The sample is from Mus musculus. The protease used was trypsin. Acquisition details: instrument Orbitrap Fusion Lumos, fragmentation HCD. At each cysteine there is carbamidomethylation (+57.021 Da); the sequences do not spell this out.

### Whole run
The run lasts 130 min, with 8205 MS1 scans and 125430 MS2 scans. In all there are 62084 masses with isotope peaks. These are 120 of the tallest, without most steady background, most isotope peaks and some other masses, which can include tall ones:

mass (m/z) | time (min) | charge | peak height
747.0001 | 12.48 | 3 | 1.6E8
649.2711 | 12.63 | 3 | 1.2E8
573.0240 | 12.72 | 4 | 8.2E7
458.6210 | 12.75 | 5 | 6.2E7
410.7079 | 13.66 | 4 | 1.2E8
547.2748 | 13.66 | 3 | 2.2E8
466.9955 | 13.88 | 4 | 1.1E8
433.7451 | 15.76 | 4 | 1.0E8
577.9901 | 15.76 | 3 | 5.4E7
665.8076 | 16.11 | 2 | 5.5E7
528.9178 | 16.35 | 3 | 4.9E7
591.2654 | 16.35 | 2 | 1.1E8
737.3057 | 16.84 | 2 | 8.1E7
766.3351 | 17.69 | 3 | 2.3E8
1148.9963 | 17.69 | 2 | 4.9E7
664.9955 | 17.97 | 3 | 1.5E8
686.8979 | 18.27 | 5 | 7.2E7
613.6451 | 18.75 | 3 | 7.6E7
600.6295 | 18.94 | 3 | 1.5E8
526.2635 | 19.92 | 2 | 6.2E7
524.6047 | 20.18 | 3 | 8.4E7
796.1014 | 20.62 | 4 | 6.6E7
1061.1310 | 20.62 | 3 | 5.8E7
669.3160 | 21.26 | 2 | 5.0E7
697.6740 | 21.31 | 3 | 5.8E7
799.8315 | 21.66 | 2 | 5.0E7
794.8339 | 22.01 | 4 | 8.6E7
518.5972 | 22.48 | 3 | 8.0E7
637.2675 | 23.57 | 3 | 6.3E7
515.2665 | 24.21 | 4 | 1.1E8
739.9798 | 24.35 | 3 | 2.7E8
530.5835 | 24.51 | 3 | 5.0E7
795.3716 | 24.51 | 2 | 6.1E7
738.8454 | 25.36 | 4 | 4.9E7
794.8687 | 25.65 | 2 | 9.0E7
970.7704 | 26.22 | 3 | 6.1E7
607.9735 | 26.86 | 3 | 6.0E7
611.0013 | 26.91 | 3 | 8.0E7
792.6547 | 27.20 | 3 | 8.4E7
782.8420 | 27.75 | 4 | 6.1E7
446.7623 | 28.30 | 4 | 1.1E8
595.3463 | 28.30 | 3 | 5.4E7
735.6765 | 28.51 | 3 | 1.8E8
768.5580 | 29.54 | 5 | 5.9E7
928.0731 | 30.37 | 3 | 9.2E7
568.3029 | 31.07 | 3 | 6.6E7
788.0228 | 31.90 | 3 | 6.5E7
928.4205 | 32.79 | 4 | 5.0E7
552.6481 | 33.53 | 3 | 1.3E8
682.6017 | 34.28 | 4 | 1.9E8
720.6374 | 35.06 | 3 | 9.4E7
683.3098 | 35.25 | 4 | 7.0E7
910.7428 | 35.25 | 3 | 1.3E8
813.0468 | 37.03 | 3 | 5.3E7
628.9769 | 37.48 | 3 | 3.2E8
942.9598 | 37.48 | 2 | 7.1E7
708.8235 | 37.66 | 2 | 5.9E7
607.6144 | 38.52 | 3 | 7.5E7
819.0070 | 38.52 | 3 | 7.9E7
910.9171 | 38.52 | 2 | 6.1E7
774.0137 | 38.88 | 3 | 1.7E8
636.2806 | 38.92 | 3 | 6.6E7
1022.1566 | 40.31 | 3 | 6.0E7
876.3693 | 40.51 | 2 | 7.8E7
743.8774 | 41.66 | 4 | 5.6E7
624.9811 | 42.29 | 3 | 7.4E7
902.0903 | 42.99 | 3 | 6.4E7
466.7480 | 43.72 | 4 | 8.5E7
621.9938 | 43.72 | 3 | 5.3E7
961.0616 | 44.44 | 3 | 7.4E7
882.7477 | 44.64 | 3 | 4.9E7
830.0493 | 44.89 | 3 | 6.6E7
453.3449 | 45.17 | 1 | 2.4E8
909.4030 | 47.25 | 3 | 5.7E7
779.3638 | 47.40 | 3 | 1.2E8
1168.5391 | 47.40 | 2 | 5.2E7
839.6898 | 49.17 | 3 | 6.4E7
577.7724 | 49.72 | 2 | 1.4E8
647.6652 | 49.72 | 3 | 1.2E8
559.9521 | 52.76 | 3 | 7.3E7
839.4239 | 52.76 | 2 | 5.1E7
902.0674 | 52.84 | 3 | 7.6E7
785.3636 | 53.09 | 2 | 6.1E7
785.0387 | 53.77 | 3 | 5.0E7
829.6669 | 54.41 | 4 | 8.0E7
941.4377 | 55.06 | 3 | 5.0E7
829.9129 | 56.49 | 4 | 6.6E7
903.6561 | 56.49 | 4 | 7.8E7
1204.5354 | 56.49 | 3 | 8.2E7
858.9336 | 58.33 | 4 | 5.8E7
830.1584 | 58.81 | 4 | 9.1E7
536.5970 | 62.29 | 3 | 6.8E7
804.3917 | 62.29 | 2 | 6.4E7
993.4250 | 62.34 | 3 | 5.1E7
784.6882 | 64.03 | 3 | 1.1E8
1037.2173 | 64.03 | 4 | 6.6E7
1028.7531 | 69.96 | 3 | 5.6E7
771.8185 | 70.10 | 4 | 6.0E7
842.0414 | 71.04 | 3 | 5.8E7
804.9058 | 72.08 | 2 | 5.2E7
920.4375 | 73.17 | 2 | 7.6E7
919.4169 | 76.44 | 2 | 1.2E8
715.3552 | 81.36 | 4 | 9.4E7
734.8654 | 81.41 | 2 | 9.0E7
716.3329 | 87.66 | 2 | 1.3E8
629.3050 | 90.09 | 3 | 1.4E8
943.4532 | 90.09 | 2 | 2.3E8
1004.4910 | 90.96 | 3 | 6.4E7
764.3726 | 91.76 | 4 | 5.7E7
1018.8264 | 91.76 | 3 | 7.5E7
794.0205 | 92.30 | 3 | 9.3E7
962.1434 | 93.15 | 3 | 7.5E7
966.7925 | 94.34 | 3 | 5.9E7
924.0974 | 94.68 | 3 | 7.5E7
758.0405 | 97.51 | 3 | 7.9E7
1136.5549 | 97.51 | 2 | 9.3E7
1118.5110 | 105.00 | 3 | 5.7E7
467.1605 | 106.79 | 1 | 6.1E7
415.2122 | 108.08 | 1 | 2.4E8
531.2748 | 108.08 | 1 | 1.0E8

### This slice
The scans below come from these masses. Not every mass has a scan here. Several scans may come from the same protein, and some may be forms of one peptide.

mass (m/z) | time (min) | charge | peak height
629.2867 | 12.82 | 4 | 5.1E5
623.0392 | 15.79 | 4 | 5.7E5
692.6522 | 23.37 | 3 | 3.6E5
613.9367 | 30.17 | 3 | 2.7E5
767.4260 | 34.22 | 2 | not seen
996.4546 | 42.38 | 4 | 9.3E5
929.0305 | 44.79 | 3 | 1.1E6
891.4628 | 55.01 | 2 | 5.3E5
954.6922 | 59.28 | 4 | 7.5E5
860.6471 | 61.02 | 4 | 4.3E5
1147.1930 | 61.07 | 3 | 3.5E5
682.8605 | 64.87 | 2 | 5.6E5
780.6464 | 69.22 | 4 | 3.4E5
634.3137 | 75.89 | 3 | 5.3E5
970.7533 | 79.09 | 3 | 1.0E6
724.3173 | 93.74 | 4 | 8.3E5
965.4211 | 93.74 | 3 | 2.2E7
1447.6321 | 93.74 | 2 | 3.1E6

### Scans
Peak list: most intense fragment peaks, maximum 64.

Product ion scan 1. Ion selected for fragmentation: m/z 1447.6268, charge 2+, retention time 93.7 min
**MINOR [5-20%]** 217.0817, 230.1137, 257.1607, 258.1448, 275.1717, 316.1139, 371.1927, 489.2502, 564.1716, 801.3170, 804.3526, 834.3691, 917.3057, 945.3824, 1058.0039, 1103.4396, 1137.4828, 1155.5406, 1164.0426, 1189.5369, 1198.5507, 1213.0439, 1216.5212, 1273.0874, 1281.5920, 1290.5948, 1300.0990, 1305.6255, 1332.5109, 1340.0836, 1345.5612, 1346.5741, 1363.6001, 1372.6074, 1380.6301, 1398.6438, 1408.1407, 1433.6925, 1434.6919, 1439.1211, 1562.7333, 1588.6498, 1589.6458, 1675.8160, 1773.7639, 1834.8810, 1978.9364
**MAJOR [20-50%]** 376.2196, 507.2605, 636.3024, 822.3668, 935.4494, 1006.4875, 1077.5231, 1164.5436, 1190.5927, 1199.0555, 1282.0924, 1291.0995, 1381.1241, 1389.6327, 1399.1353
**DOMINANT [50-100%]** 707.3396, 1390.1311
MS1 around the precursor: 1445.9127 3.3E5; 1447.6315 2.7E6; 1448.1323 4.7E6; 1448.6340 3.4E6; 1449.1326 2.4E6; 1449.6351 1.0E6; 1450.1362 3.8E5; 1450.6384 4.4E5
Proposed peptide: SEPSS[Phospho]PDHGSSAIEQDLAALDAEMTQK
P(correct): 85%
Competing matches: SEPS[Phospho]SPDHGSSAIEQDLAALDAEMTQK [15%]
Too few site-determining ions to place the modification firmly.
Assignments, assuming the first:
y2 +QK	275.1717
y3 +T	376.2196
y4 +M	507.2605
y5 +E	636.3024
y6 +A	707.3396
y7 +D	822.3668
y8 +L	935.4494
y9 +A	1006.4875
y10 +A	1077.5231
y12 +DL	1305.6255
y13 +Q	1433.6925
y14 +E	1562.7333
y15 +I	1675.8160
y20++	1058.0039
y22++ +PD	1164.0426
b2 +SE	217.0817
b8	917.3057
b13	1332.5109
y2-H2O	257.1607
y2-NH3	258.1448
y4-H2O	489.2502
y7-H2O	804.3526
y22-NH3++	1155.5406
y23-H3PO4++	1198.5507
y25-H3PO4++	1290.5948
parent-H3PO4++	1398.6438
parent-NH3++	1439.1211
int TQ	230.1137
int DAE	316.1139
int IEQ	371.1927
int PSS[Phospho]PD	564.1716
y22++ isotope	1164.5436
y23-H3PO4++ isotope	1199.0555
y25-H3PO4++ isotope	1291.0995
y13 isotope	1434.6919

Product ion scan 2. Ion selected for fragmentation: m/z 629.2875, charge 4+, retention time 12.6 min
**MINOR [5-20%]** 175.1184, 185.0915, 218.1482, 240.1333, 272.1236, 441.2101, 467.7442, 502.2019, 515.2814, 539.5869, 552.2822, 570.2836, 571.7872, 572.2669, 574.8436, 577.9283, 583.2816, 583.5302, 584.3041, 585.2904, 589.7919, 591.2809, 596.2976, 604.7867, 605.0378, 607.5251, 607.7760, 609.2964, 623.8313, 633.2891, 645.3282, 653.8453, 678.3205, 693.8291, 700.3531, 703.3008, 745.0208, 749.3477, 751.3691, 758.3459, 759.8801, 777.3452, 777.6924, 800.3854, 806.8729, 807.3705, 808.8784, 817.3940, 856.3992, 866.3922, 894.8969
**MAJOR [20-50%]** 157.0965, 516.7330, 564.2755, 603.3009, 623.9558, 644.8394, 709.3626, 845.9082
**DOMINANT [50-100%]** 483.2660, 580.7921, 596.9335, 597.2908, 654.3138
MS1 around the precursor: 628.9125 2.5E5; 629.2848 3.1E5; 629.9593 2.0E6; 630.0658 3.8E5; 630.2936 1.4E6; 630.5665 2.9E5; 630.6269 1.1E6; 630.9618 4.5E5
Proposed peptide: none found

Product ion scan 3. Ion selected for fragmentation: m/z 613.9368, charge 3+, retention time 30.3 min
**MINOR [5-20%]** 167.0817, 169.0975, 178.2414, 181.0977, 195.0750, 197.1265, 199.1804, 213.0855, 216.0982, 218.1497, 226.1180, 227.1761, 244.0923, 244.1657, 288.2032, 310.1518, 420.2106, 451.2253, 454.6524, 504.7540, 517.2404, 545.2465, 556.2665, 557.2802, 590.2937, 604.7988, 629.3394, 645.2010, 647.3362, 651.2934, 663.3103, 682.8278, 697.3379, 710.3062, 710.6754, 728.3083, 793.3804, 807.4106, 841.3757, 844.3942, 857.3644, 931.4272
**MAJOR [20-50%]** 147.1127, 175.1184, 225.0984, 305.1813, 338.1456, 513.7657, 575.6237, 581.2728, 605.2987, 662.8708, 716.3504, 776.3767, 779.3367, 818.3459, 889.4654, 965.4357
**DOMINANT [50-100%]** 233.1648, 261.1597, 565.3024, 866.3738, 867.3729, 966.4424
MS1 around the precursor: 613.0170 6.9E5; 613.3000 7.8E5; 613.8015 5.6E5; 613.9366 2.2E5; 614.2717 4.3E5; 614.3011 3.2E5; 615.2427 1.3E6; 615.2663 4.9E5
Proposed peptide: NEVHTM[Oxidation]LGQS[Phospho]TEEIR
P(correct): 85%
Competing matches: something unlisted [15%]
Assignments:
y1 +R	175.1184
y2 +I	288.2032
y5 +TEE	647.3362
b2 +NE	244.0923
b5 +VHT	581.2728
b6 +M[Oxidation]	728.3083
b7 +L	841.3757
y6-H3PO4	716.3504
y8-H3PO4++	451.2253
b6-H2O	710.3062
a2	216.0982
Likely co-fragmented peptide: LFVSGACDASAK/2 at m/z 613.30, with y1 147.1127, y2 218.1497, b2 261.1597, y3 305.1813, y8 779.3367, y9 866.3738, y10 965.4357

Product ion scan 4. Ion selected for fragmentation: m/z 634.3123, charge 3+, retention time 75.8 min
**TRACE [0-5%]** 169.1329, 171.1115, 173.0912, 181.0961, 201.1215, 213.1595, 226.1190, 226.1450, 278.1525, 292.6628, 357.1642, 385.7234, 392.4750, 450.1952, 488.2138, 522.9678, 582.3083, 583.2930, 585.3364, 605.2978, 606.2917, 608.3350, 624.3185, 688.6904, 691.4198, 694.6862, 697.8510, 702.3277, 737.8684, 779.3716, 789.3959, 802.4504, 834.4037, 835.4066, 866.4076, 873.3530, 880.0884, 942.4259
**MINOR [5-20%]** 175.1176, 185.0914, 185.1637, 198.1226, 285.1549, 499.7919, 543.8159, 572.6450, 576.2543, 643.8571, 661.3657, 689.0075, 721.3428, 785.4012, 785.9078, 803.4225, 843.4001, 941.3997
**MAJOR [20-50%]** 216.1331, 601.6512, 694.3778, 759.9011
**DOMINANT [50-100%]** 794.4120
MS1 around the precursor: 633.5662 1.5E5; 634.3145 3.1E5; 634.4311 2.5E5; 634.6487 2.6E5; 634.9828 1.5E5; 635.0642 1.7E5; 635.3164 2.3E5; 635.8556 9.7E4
Proposed peptide: SKS[Phospho]MTAELEELASIRR
P(correct): 90%
Assignments:
y1 +R	175.1176
y9++	543.8159
y10++ +E	608.3350
y11++ +A	643.8571
y12++ +T	694.3778
y13++ +M	759.9011
y14++ +S[Phospho]	843.4001
y15+++ +K	605.2978
b2 +SK	216.1331
y5-NH3	585.3364
y14-H3PO4++	794.4120
y14-H2O++	834.4037
b2-H2O	198.1226
b3-H3PO4	285.1549
parent-H3PO4+++	601.6512
int TA	173.0912
int SI	201.1215

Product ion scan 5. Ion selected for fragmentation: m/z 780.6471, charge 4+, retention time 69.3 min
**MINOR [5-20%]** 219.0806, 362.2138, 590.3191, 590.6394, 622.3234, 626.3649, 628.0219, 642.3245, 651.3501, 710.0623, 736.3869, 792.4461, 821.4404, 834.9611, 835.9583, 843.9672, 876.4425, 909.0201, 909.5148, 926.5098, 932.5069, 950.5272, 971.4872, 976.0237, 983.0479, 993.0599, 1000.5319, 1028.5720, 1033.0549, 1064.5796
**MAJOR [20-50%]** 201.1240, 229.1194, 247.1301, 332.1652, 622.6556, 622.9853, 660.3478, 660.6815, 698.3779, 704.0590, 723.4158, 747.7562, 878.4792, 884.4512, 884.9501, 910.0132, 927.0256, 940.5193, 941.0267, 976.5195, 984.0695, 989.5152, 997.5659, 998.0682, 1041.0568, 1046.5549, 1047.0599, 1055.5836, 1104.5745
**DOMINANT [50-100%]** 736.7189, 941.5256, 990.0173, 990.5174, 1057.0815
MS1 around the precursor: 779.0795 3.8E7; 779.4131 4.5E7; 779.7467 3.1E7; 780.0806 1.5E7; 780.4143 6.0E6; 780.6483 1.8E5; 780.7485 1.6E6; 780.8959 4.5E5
Proposed peptide: SMIILQDS[Phospho]APEVGDVPRPAPAATPPERPK
P(correct): 85%
Competing matches: something unlisted [15%]
Assignments:
y5	626.3649
y6 +P	723.4158
y6++	362.2138
y15++	792.4461
y17++ +GD	878.4792
y20++ +PEV	1041.0568
b2 +SM	219.0806
b3 +I	332.1652
y10-NH3	1046.5549

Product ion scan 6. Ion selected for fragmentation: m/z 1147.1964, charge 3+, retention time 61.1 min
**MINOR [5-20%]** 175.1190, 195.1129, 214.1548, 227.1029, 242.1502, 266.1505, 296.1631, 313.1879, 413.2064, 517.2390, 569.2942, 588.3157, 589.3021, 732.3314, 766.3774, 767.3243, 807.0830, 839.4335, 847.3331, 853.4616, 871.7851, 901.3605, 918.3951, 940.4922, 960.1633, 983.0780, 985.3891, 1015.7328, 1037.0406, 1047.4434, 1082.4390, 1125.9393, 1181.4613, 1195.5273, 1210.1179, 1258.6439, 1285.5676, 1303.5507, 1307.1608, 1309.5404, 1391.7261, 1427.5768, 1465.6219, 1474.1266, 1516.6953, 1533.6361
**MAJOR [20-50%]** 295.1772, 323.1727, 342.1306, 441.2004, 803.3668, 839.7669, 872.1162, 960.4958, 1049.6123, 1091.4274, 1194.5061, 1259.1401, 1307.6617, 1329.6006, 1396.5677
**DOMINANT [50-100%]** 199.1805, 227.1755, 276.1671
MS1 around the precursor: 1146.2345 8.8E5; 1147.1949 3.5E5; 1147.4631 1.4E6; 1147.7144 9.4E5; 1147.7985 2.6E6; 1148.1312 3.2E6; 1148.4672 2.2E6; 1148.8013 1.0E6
Proposed peptide: QLAALTLEDEEEVKKEADPGETSS[Phospho]EAPSETR
P(correct): 25%
Competing matches: QLAALTLEDEEEVKKEADPGETS[Phospho]SEAPSETR [20%]; QLAALTLEDEEEVKKEADPGET[Phospho]SSEAPSETR [10%]; something unlisted [45%]
Too few site-determining ions to place the modification firmly.
Assignments, assuming the first:
y1 +R	175.1190
y2 +T	276.1671
y5 +PSE	589.3021
y13	1427.5768
b2 +QL	242.1502
b3 +A	313.1879
y13-H3PO4	1329.6006
b3-H2O	295.1772
b3-NH3	296.1631
b17-H2O++	940.4922
a2	214.1548

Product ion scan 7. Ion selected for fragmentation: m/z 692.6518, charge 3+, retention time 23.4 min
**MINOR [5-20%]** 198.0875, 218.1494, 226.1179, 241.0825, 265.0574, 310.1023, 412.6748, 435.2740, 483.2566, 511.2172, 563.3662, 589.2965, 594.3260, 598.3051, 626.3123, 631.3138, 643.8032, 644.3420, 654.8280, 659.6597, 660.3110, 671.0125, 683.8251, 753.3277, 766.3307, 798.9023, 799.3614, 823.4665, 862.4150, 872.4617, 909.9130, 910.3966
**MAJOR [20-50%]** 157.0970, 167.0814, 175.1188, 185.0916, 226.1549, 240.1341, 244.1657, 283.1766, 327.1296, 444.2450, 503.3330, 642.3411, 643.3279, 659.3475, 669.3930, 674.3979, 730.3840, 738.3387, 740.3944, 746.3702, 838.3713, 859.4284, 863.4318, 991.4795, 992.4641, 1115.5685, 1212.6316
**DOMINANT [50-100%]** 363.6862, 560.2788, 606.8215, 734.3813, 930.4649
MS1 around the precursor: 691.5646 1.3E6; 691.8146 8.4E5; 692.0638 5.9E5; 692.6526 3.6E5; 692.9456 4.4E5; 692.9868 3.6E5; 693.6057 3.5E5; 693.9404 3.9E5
Proposed peptide: S[Phospho]PSQEPSAPGKAEAVGEQAR
P(correct): 80%
Competing matches: SPS[Phospho]QEPSAPGKAEAVGEQAR [15%]
Too few site-determining ions to place the modification firmly.
Assignments, assuming the first:
y1 +R	175.1188
y5	560.2788
y6 +V	659.3475
y7 +A	730.3840
y8 +E	859.4284
y9 +A	930.4649
y12 +PGK	1212.6316
y12++	606.8215
y13++ +A	642.3411
y15++ +PS	734.3813
y16++ +E	798.9023
b2 +S[Phospho]P	265.0574
y12-NH3++	598.3051
b2-H3PO4	167.0814
b5-H3PO4	511.2172
b8-H3PO4	766.3307
b14-H3PO4++	660.3110
int VG	157.0970
int PS	185.0916
int APG	226.1179
int PGK	283.1766
int PGKAE	483.2566

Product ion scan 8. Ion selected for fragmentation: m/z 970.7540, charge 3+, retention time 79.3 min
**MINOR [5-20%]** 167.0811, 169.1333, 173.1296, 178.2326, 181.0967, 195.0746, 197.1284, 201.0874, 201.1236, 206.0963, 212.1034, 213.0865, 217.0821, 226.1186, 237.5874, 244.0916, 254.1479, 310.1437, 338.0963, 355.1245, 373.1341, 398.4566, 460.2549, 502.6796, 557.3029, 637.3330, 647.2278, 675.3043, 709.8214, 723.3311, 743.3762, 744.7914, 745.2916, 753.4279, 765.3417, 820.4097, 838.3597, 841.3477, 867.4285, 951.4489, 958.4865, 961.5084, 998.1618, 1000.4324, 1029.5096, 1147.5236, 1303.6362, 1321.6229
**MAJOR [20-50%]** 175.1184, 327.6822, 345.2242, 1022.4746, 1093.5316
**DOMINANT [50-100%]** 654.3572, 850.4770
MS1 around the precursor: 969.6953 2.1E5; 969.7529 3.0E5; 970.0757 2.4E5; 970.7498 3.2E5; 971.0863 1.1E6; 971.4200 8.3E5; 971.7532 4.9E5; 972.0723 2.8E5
Proposed peptide: SEPSS[Phospho]PDHGSSAIEQDLAALDAEM[Oxidation]TQK
P(correct): 45%
Competing matches: SEPSSPDHGSS[Phospho]AIEQDLAALDAEM[Oxidation]TQK [15%]; SEPS[Phospho]SPDHGSSAIEQDLAALDAEM[Oxidation]TQK [15%]; SEPSSPDHGS[Phospho]SAIEQDLAALDAEM[Oxidation]TQK [10%]; something unlisted [15%]
Too few site-determining ions to place the modification firmly.
Assignments, assuming the first:
y6	723.3311
y7 +D	838.3597
y8 +L	951.4489
y9 +A	1022.4746
y10 +A	1093.5316
y12 +DL	1321.6229
b2 +SE	217.0821
y9-CH4SO	958.4865
y12-H2O	1303.6362

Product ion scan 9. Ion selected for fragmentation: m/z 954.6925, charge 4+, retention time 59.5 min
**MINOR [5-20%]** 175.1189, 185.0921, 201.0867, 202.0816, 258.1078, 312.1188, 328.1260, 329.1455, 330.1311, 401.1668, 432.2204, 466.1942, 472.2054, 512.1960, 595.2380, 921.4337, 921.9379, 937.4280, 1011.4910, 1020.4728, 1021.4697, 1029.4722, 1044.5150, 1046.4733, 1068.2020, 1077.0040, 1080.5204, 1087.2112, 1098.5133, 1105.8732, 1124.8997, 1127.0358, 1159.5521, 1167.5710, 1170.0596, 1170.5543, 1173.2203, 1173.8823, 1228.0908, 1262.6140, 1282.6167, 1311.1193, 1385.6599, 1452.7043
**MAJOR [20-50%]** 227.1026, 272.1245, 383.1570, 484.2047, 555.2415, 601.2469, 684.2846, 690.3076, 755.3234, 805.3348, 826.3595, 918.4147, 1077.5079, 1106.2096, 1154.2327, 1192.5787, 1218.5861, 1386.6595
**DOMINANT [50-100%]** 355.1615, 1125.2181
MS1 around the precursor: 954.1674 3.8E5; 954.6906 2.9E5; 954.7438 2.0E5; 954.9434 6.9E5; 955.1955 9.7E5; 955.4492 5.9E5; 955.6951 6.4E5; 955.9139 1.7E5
Proposed peptide: SGGGSGGGAARPVSPSPSVLS[Phospho]EGRNEPELQLDEEQER
P(correct): 50%
Competing matches: SGGGSGGGAARPVSPSPS[Phospho]VLSEGRNEPELQLDEEQER [35%]
Too few site-determining ions to place the modification firmly.
Assignments, assuming the first:
y1 +R	175.1189
y3 +QE	432.2204
y5 +EE	690.3076
y6 +D	805.3348
y7 +L	918.4147
y8 +Q	1046.4733
y9 +L	1159.5521
y11 +PE	1385.6599
y15++	921.4337
b3 +SGG	202.0816
b13	1011.4910
b14 +S	1098.5133
b16 +PS	1282.6167
y4-H2O++	272.1245
y17-H3PO4++	1020.4728
y18-H3PO4++	1077.0040
y20-H3PO4++	1170.0596
y21-H3PO4++	1218.5861
b5-H2O	328.1260
b14-H2O	1080.5204
y15++ isotope	921.9379
y18-H3PO4++ isotope	1077.5079
y20-H3PO4++ isotope	1170.5543
y11 isotope	1386.6595

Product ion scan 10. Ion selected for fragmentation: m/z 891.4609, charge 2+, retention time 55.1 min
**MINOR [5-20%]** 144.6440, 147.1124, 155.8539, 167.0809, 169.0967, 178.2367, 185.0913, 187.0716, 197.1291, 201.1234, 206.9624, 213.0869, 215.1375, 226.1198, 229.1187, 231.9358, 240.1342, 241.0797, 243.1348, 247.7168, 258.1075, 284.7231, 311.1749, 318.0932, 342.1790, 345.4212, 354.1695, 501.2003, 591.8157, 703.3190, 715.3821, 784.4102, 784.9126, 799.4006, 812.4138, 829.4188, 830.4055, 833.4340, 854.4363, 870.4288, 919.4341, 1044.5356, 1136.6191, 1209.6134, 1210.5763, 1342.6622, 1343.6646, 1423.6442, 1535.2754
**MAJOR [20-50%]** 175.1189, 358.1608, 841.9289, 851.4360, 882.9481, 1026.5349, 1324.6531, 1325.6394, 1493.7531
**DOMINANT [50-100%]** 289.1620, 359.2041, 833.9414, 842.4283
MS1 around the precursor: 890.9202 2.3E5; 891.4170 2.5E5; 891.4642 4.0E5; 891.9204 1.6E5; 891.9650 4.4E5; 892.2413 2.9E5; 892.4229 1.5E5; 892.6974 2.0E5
Proposed peptide: DLEIERPILGQNDNR
P(correct): 99%
Assignments:
y1 +R	175.1189
y2 +N	289.1620
y6	703.3190
y9 +PIL	1026.5349
y10++ +R	591.8157
y14++	833.9414
b2 +DL	229.1187
b3 +E	358.1608
b10	1136.6191
b13 +QND	1493.7531
y4-NH3	501.2003
a2	201.1234
parent-NH3++	882.9481

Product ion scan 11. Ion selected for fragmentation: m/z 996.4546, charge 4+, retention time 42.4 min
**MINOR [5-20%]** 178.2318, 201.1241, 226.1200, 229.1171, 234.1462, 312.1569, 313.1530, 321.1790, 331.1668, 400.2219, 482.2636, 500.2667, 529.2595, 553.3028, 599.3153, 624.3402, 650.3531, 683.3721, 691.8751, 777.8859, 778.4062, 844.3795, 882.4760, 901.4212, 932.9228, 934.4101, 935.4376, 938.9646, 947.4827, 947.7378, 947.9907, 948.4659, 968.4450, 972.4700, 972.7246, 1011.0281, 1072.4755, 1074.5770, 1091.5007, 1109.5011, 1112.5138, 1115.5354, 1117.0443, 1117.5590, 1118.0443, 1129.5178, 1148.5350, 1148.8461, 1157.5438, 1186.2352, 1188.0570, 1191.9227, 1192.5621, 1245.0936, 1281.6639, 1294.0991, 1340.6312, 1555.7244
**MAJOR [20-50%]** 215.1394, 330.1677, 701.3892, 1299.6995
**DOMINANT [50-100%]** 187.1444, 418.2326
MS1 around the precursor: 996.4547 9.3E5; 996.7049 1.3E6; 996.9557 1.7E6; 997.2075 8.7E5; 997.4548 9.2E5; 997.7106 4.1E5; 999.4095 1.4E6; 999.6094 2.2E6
Proposed peptide: TIDLGAAAHYTGDKAS[Phospho]PDQNASTHT[Phospho]PQSSAKPSVPSSK
P(correct): 50%
Competing matches: TIDLGAAAHYT[Phospho]GDKASPDQNASTHT[Phospho]PQSSAKPSVPSSK [15%]; TIDLGAAAHYTGDKAS[Phospho]PDQNAS[Phospho]THTPQSSAKPSVPSSK [10%]; TIDLGAAAHYTGDKAS[Phospho]PDQNAST[Phospho]HTPQSSAKPSVPSSK [5%]; something unlisted [20%]
Too few site-determining ions to place the modification firmly.
Assignments, assuming the first:
y2 +SK	234.1462
y3 +S	321.1790
y4 +P	418.2326
y7 +PSV	701.3892
y11	1074.5770
y13 +PQ	1299.6995
y13++	650.3531
b2 +TI	215.1394
b3 +D	330.1677
b18++	932.9228
y4-H2O	400.2219
y7-H2O	683.3721
y14-H3PO4++	691.8751
y22-H3PO4++	1117.0443
b3-H2O	312.1569
b5-H2O	482.2636
b6-H2O	553.3028
b7-H2O	624.3402
b16-H3PO4++	777.8859
a2	187.1444
int PQ	226.1200
int PQS	313.1530
int PQSSAK	599.3153

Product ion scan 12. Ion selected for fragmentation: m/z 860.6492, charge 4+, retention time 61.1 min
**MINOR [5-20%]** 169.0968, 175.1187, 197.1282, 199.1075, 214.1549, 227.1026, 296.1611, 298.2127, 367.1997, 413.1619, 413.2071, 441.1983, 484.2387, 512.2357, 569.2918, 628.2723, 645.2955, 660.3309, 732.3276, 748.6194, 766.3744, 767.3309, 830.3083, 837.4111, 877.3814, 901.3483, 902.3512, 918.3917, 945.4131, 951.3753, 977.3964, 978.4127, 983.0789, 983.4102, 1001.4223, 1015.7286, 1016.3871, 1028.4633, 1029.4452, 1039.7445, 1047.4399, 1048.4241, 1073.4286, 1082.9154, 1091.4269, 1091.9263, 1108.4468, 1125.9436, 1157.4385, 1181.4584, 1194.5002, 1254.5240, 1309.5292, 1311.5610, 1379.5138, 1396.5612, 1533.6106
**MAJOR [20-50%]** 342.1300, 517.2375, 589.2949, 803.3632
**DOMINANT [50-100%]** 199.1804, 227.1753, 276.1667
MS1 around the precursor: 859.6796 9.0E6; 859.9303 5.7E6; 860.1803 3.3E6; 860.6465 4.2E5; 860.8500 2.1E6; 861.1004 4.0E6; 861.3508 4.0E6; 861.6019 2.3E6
Proposed peptide: QLAALTLEDEEEVKKEADPGETSS[Phospho]EAPSETR
P(correct): 25%
Competing matches: QLAALT[Phospho]LEDEEEVKKEADPGETSSEAPSETR [15%]; QLAALTLEDEEEVKKEADPGETS[Phospho]SEAPSETR [15%]; something unlisted [45%]
Too few site-determining ions to place the modification firmly.
Assignments, assuming the first:
y1 +R	175.1187
y2 +T	276.1667
y5 +PSE	589.2949
y6 +A	660.3309
y9-H3PO4	945.4131
b3-NH3	296.1611
b4-NH3	367.1997
a2	214.1549

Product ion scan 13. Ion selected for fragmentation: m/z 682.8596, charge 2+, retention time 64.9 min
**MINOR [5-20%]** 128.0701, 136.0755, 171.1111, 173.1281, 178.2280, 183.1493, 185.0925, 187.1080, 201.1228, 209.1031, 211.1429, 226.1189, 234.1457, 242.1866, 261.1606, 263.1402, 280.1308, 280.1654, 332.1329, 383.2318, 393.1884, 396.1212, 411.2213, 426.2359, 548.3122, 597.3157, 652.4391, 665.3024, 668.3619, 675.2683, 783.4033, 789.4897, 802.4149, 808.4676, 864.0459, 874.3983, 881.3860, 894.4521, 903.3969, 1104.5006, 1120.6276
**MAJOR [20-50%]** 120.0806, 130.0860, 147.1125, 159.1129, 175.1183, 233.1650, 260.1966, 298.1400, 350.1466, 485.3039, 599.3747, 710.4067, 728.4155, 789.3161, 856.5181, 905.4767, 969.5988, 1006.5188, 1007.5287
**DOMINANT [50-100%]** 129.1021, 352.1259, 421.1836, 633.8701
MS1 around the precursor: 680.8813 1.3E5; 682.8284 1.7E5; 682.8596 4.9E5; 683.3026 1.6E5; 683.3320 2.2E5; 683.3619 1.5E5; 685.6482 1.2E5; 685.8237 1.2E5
Proposed peptide: S[Phospho]LDIKEPEILK
P(correct): 99%
Assignments:
y1 +K	147.1125
y2 +L	260.1966
y5 +PEI	599.3747
y6 +E	728.4155
y7 +K	856.5181
y8 +I	969.5988
y8++	485.3039
b3 +S[Phospho]LD	396.1212
y1-H2O	129.1021
y1-NH3	130.0860
y2-H2O	242.1866
y6-H2O	710.4067
b3-H3PO4	298.1400
b4-H3PO4	411.2213
b6-H3PO4	668.3619
b8-H3PO4	894.4521
b9-H3PO4	1007.5287
b10-H3PO4	1120.6276
parent-H3PO4++	633.8701

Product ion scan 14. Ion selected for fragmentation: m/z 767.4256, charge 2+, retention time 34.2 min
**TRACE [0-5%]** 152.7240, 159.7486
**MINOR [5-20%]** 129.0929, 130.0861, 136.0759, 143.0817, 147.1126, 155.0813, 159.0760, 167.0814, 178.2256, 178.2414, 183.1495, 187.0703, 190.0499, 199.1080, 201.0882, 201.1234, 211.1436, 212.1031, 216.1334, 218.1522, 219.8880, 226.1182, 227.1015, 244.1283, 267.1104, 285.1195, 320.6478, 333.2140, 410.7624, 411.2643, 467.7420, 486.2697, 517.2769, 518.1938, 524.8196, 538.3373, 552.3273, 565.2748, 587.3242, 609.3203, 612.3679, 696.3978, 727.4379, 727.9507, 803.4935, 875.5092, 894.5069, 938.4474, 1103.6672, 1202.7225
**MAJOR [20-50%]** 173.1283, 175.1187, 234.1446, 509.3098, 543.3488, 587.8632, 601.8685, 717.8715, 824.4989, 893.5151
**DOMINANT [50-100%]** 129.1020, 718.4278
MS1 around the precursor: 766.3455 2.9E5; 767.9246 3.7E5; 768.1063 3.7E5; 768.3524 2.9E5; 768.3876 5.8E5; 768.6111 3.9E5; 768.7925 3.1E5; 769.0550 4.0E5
Proposed peptide: SIERPLKS[Phospho]PLVSK
P(correct): 99%
Assignments:
y1 +K	147.1126
y2 +S	234.1446
y3 +V	333.2140
y5 +PL	543.3488
b2 +SI	201.1234
b4 +ER	486.2697
b6 +PL	696.3978
b7 +K	824.4989
y1-H2O	129.1020
y1-NH3	130.0861
y2-H2O	216.1334
y6-H3PO4	612.3679
b8-H3PO4	893.5151
b10-H3PO4	1103.6672
b10-H3PO4++	552.3273
b11-H3PO4	1202.7225
b11-H3PO4++	601.8685
a2	173.1283
parent-H3PO4++	718.4278
int PL-CO	183.1495
int PL	211.1436

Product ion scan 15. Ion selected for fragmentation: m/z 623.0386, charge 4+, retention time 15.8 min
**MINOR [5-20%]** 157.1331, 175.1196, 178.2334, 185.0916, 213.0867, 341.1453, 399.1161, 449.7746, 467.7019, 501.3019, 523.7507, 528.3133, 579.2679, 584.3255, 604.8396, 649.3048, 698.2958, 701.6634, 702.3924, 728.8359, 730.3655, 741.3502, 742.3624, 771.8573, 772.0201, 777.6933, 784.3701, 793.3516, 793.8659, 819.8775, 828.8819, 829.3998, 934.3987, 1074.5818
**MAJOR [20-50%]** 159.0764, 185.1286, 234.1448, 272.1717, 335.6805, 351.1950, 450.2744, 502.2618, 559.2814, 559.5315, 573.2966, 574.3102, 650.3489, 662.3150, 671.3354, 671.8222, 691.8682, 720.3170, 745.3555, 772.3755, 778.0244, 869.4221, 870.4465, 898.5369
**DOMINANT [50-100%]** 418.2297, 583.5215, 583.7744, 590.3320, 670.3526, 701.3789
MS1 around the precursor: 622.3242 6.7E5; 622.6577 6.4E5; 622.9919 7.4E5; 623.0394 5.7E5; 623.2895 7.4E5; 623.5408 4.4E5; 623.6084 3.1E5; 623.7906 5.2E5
Proposed peptide: ASPDQNASTHT[Phospho]PQSSAKPSVPSSK
P(correct): 75%
Competing matches: ASPDQNAS[Phospho]THTPQSSAKPSVPSSK [5%]; something unlisted [20%]
Too few site-determining ions to place the modification firmly.
Assignments, assuming the first:
y2 +SK	234.1448
y4 +PS	418.2297
y7 +PSV	701.3789
y7++	351.1950
y11	1074.5818
y13++ +PQ	650.3489
y22+++	777.6933
y22++++	583.5215
b2 +AS	159.0764
y14-H3PO4++	691.8682
b18-H2O++	934.3987
int PDQ	341.1453
y22++++ isotope	583.7744
y22+++ isotope	778.0244

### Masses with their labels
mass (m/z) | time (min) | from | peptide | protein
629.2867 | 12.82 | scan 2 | unknown | -
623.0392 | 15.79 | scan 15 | ASPDQNASTHT[Phospho]PQSSAKPSVPSSK (site uncertain) | Clint1
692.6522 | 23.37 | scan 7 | S[Phospho]PSQEPSAPGKAEAVGEQAR (site uncertain) | Eif3b
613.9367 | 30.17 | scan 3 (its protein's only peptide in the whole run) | NEVHTM[Oxidation]LGQS[Phospho]TEEIR | Apoe (rests on one peptide)
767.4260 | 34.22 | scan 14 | SIERPLKS[Phospho]PLVSK | Garnl3
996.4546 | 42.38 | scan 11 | TIDLGAAAHYTGDKAS[Phospho]PDQNASTHT[Phospho]PQSSAKPSVPSSK (uncertain) | Clint1, if the peptide is right
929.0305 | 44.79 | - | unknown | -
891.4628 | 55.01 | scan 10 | DLEIERPILGQNDNR | Ndrg3
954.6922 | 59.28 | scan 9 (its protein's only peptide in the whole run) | SGGGSGGGAARPVSPSPSVLS[Phospho]EGRNEPELQLDEEQER (site uncertain) | Cadps2 (rests on one peptide)
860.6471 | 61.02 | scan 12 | QLAALTLEDEEEVKKEADPGETSS[Phospho]EAPSETR (only a guess) | Plcb1, if the peptide is right
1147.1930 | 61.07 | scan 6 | QLAALTLEDEEEVKKEADPGETSS[Phospho]EAPSETR (only a guess) | Plcb1, if the peptide is right
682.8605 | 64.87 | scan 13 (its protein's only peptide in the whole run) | S[Phospho]LDIKEPEILK | Tex2 (rests on one peptide)
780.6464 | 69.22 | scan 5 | SMIILQDS[Phospho]APEVGDVPRPAPAATPPERPK | Shank3
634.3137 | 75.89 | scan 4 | SKS[Phospho]MTAELEELASIRR | Shank3
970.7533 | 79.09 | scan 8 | SEPSS[Phospho]PDHGSSAIEQDLAALDAEM[Oxidation]TQK (site uncertain) | Plcb1
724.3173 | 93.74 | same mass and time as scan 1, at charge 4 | SEPSS[Phospho]PDHGSSAIEQDLAALDAEMTQK (site uncertain) | Plcb1
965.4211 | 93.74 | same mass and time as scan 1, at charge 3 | SEPSS[Phospho]PDHGSSAIEQDLAALDAEMTQK (site uncertain) | Plcb1
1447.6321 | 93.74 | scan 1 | SEPSS[Phospho]PDHGSSAIEQDLAALDAEMTQK (site uncertain) | Plcb1

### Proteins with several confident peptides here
- Scans 4 and 5: 2 peptides of SH3 and multiple ankyrin repeat domains protein 3 (Shank3, Q4ACU6). These scans cover residues 692-707 and 890-918 of its 1730 residues.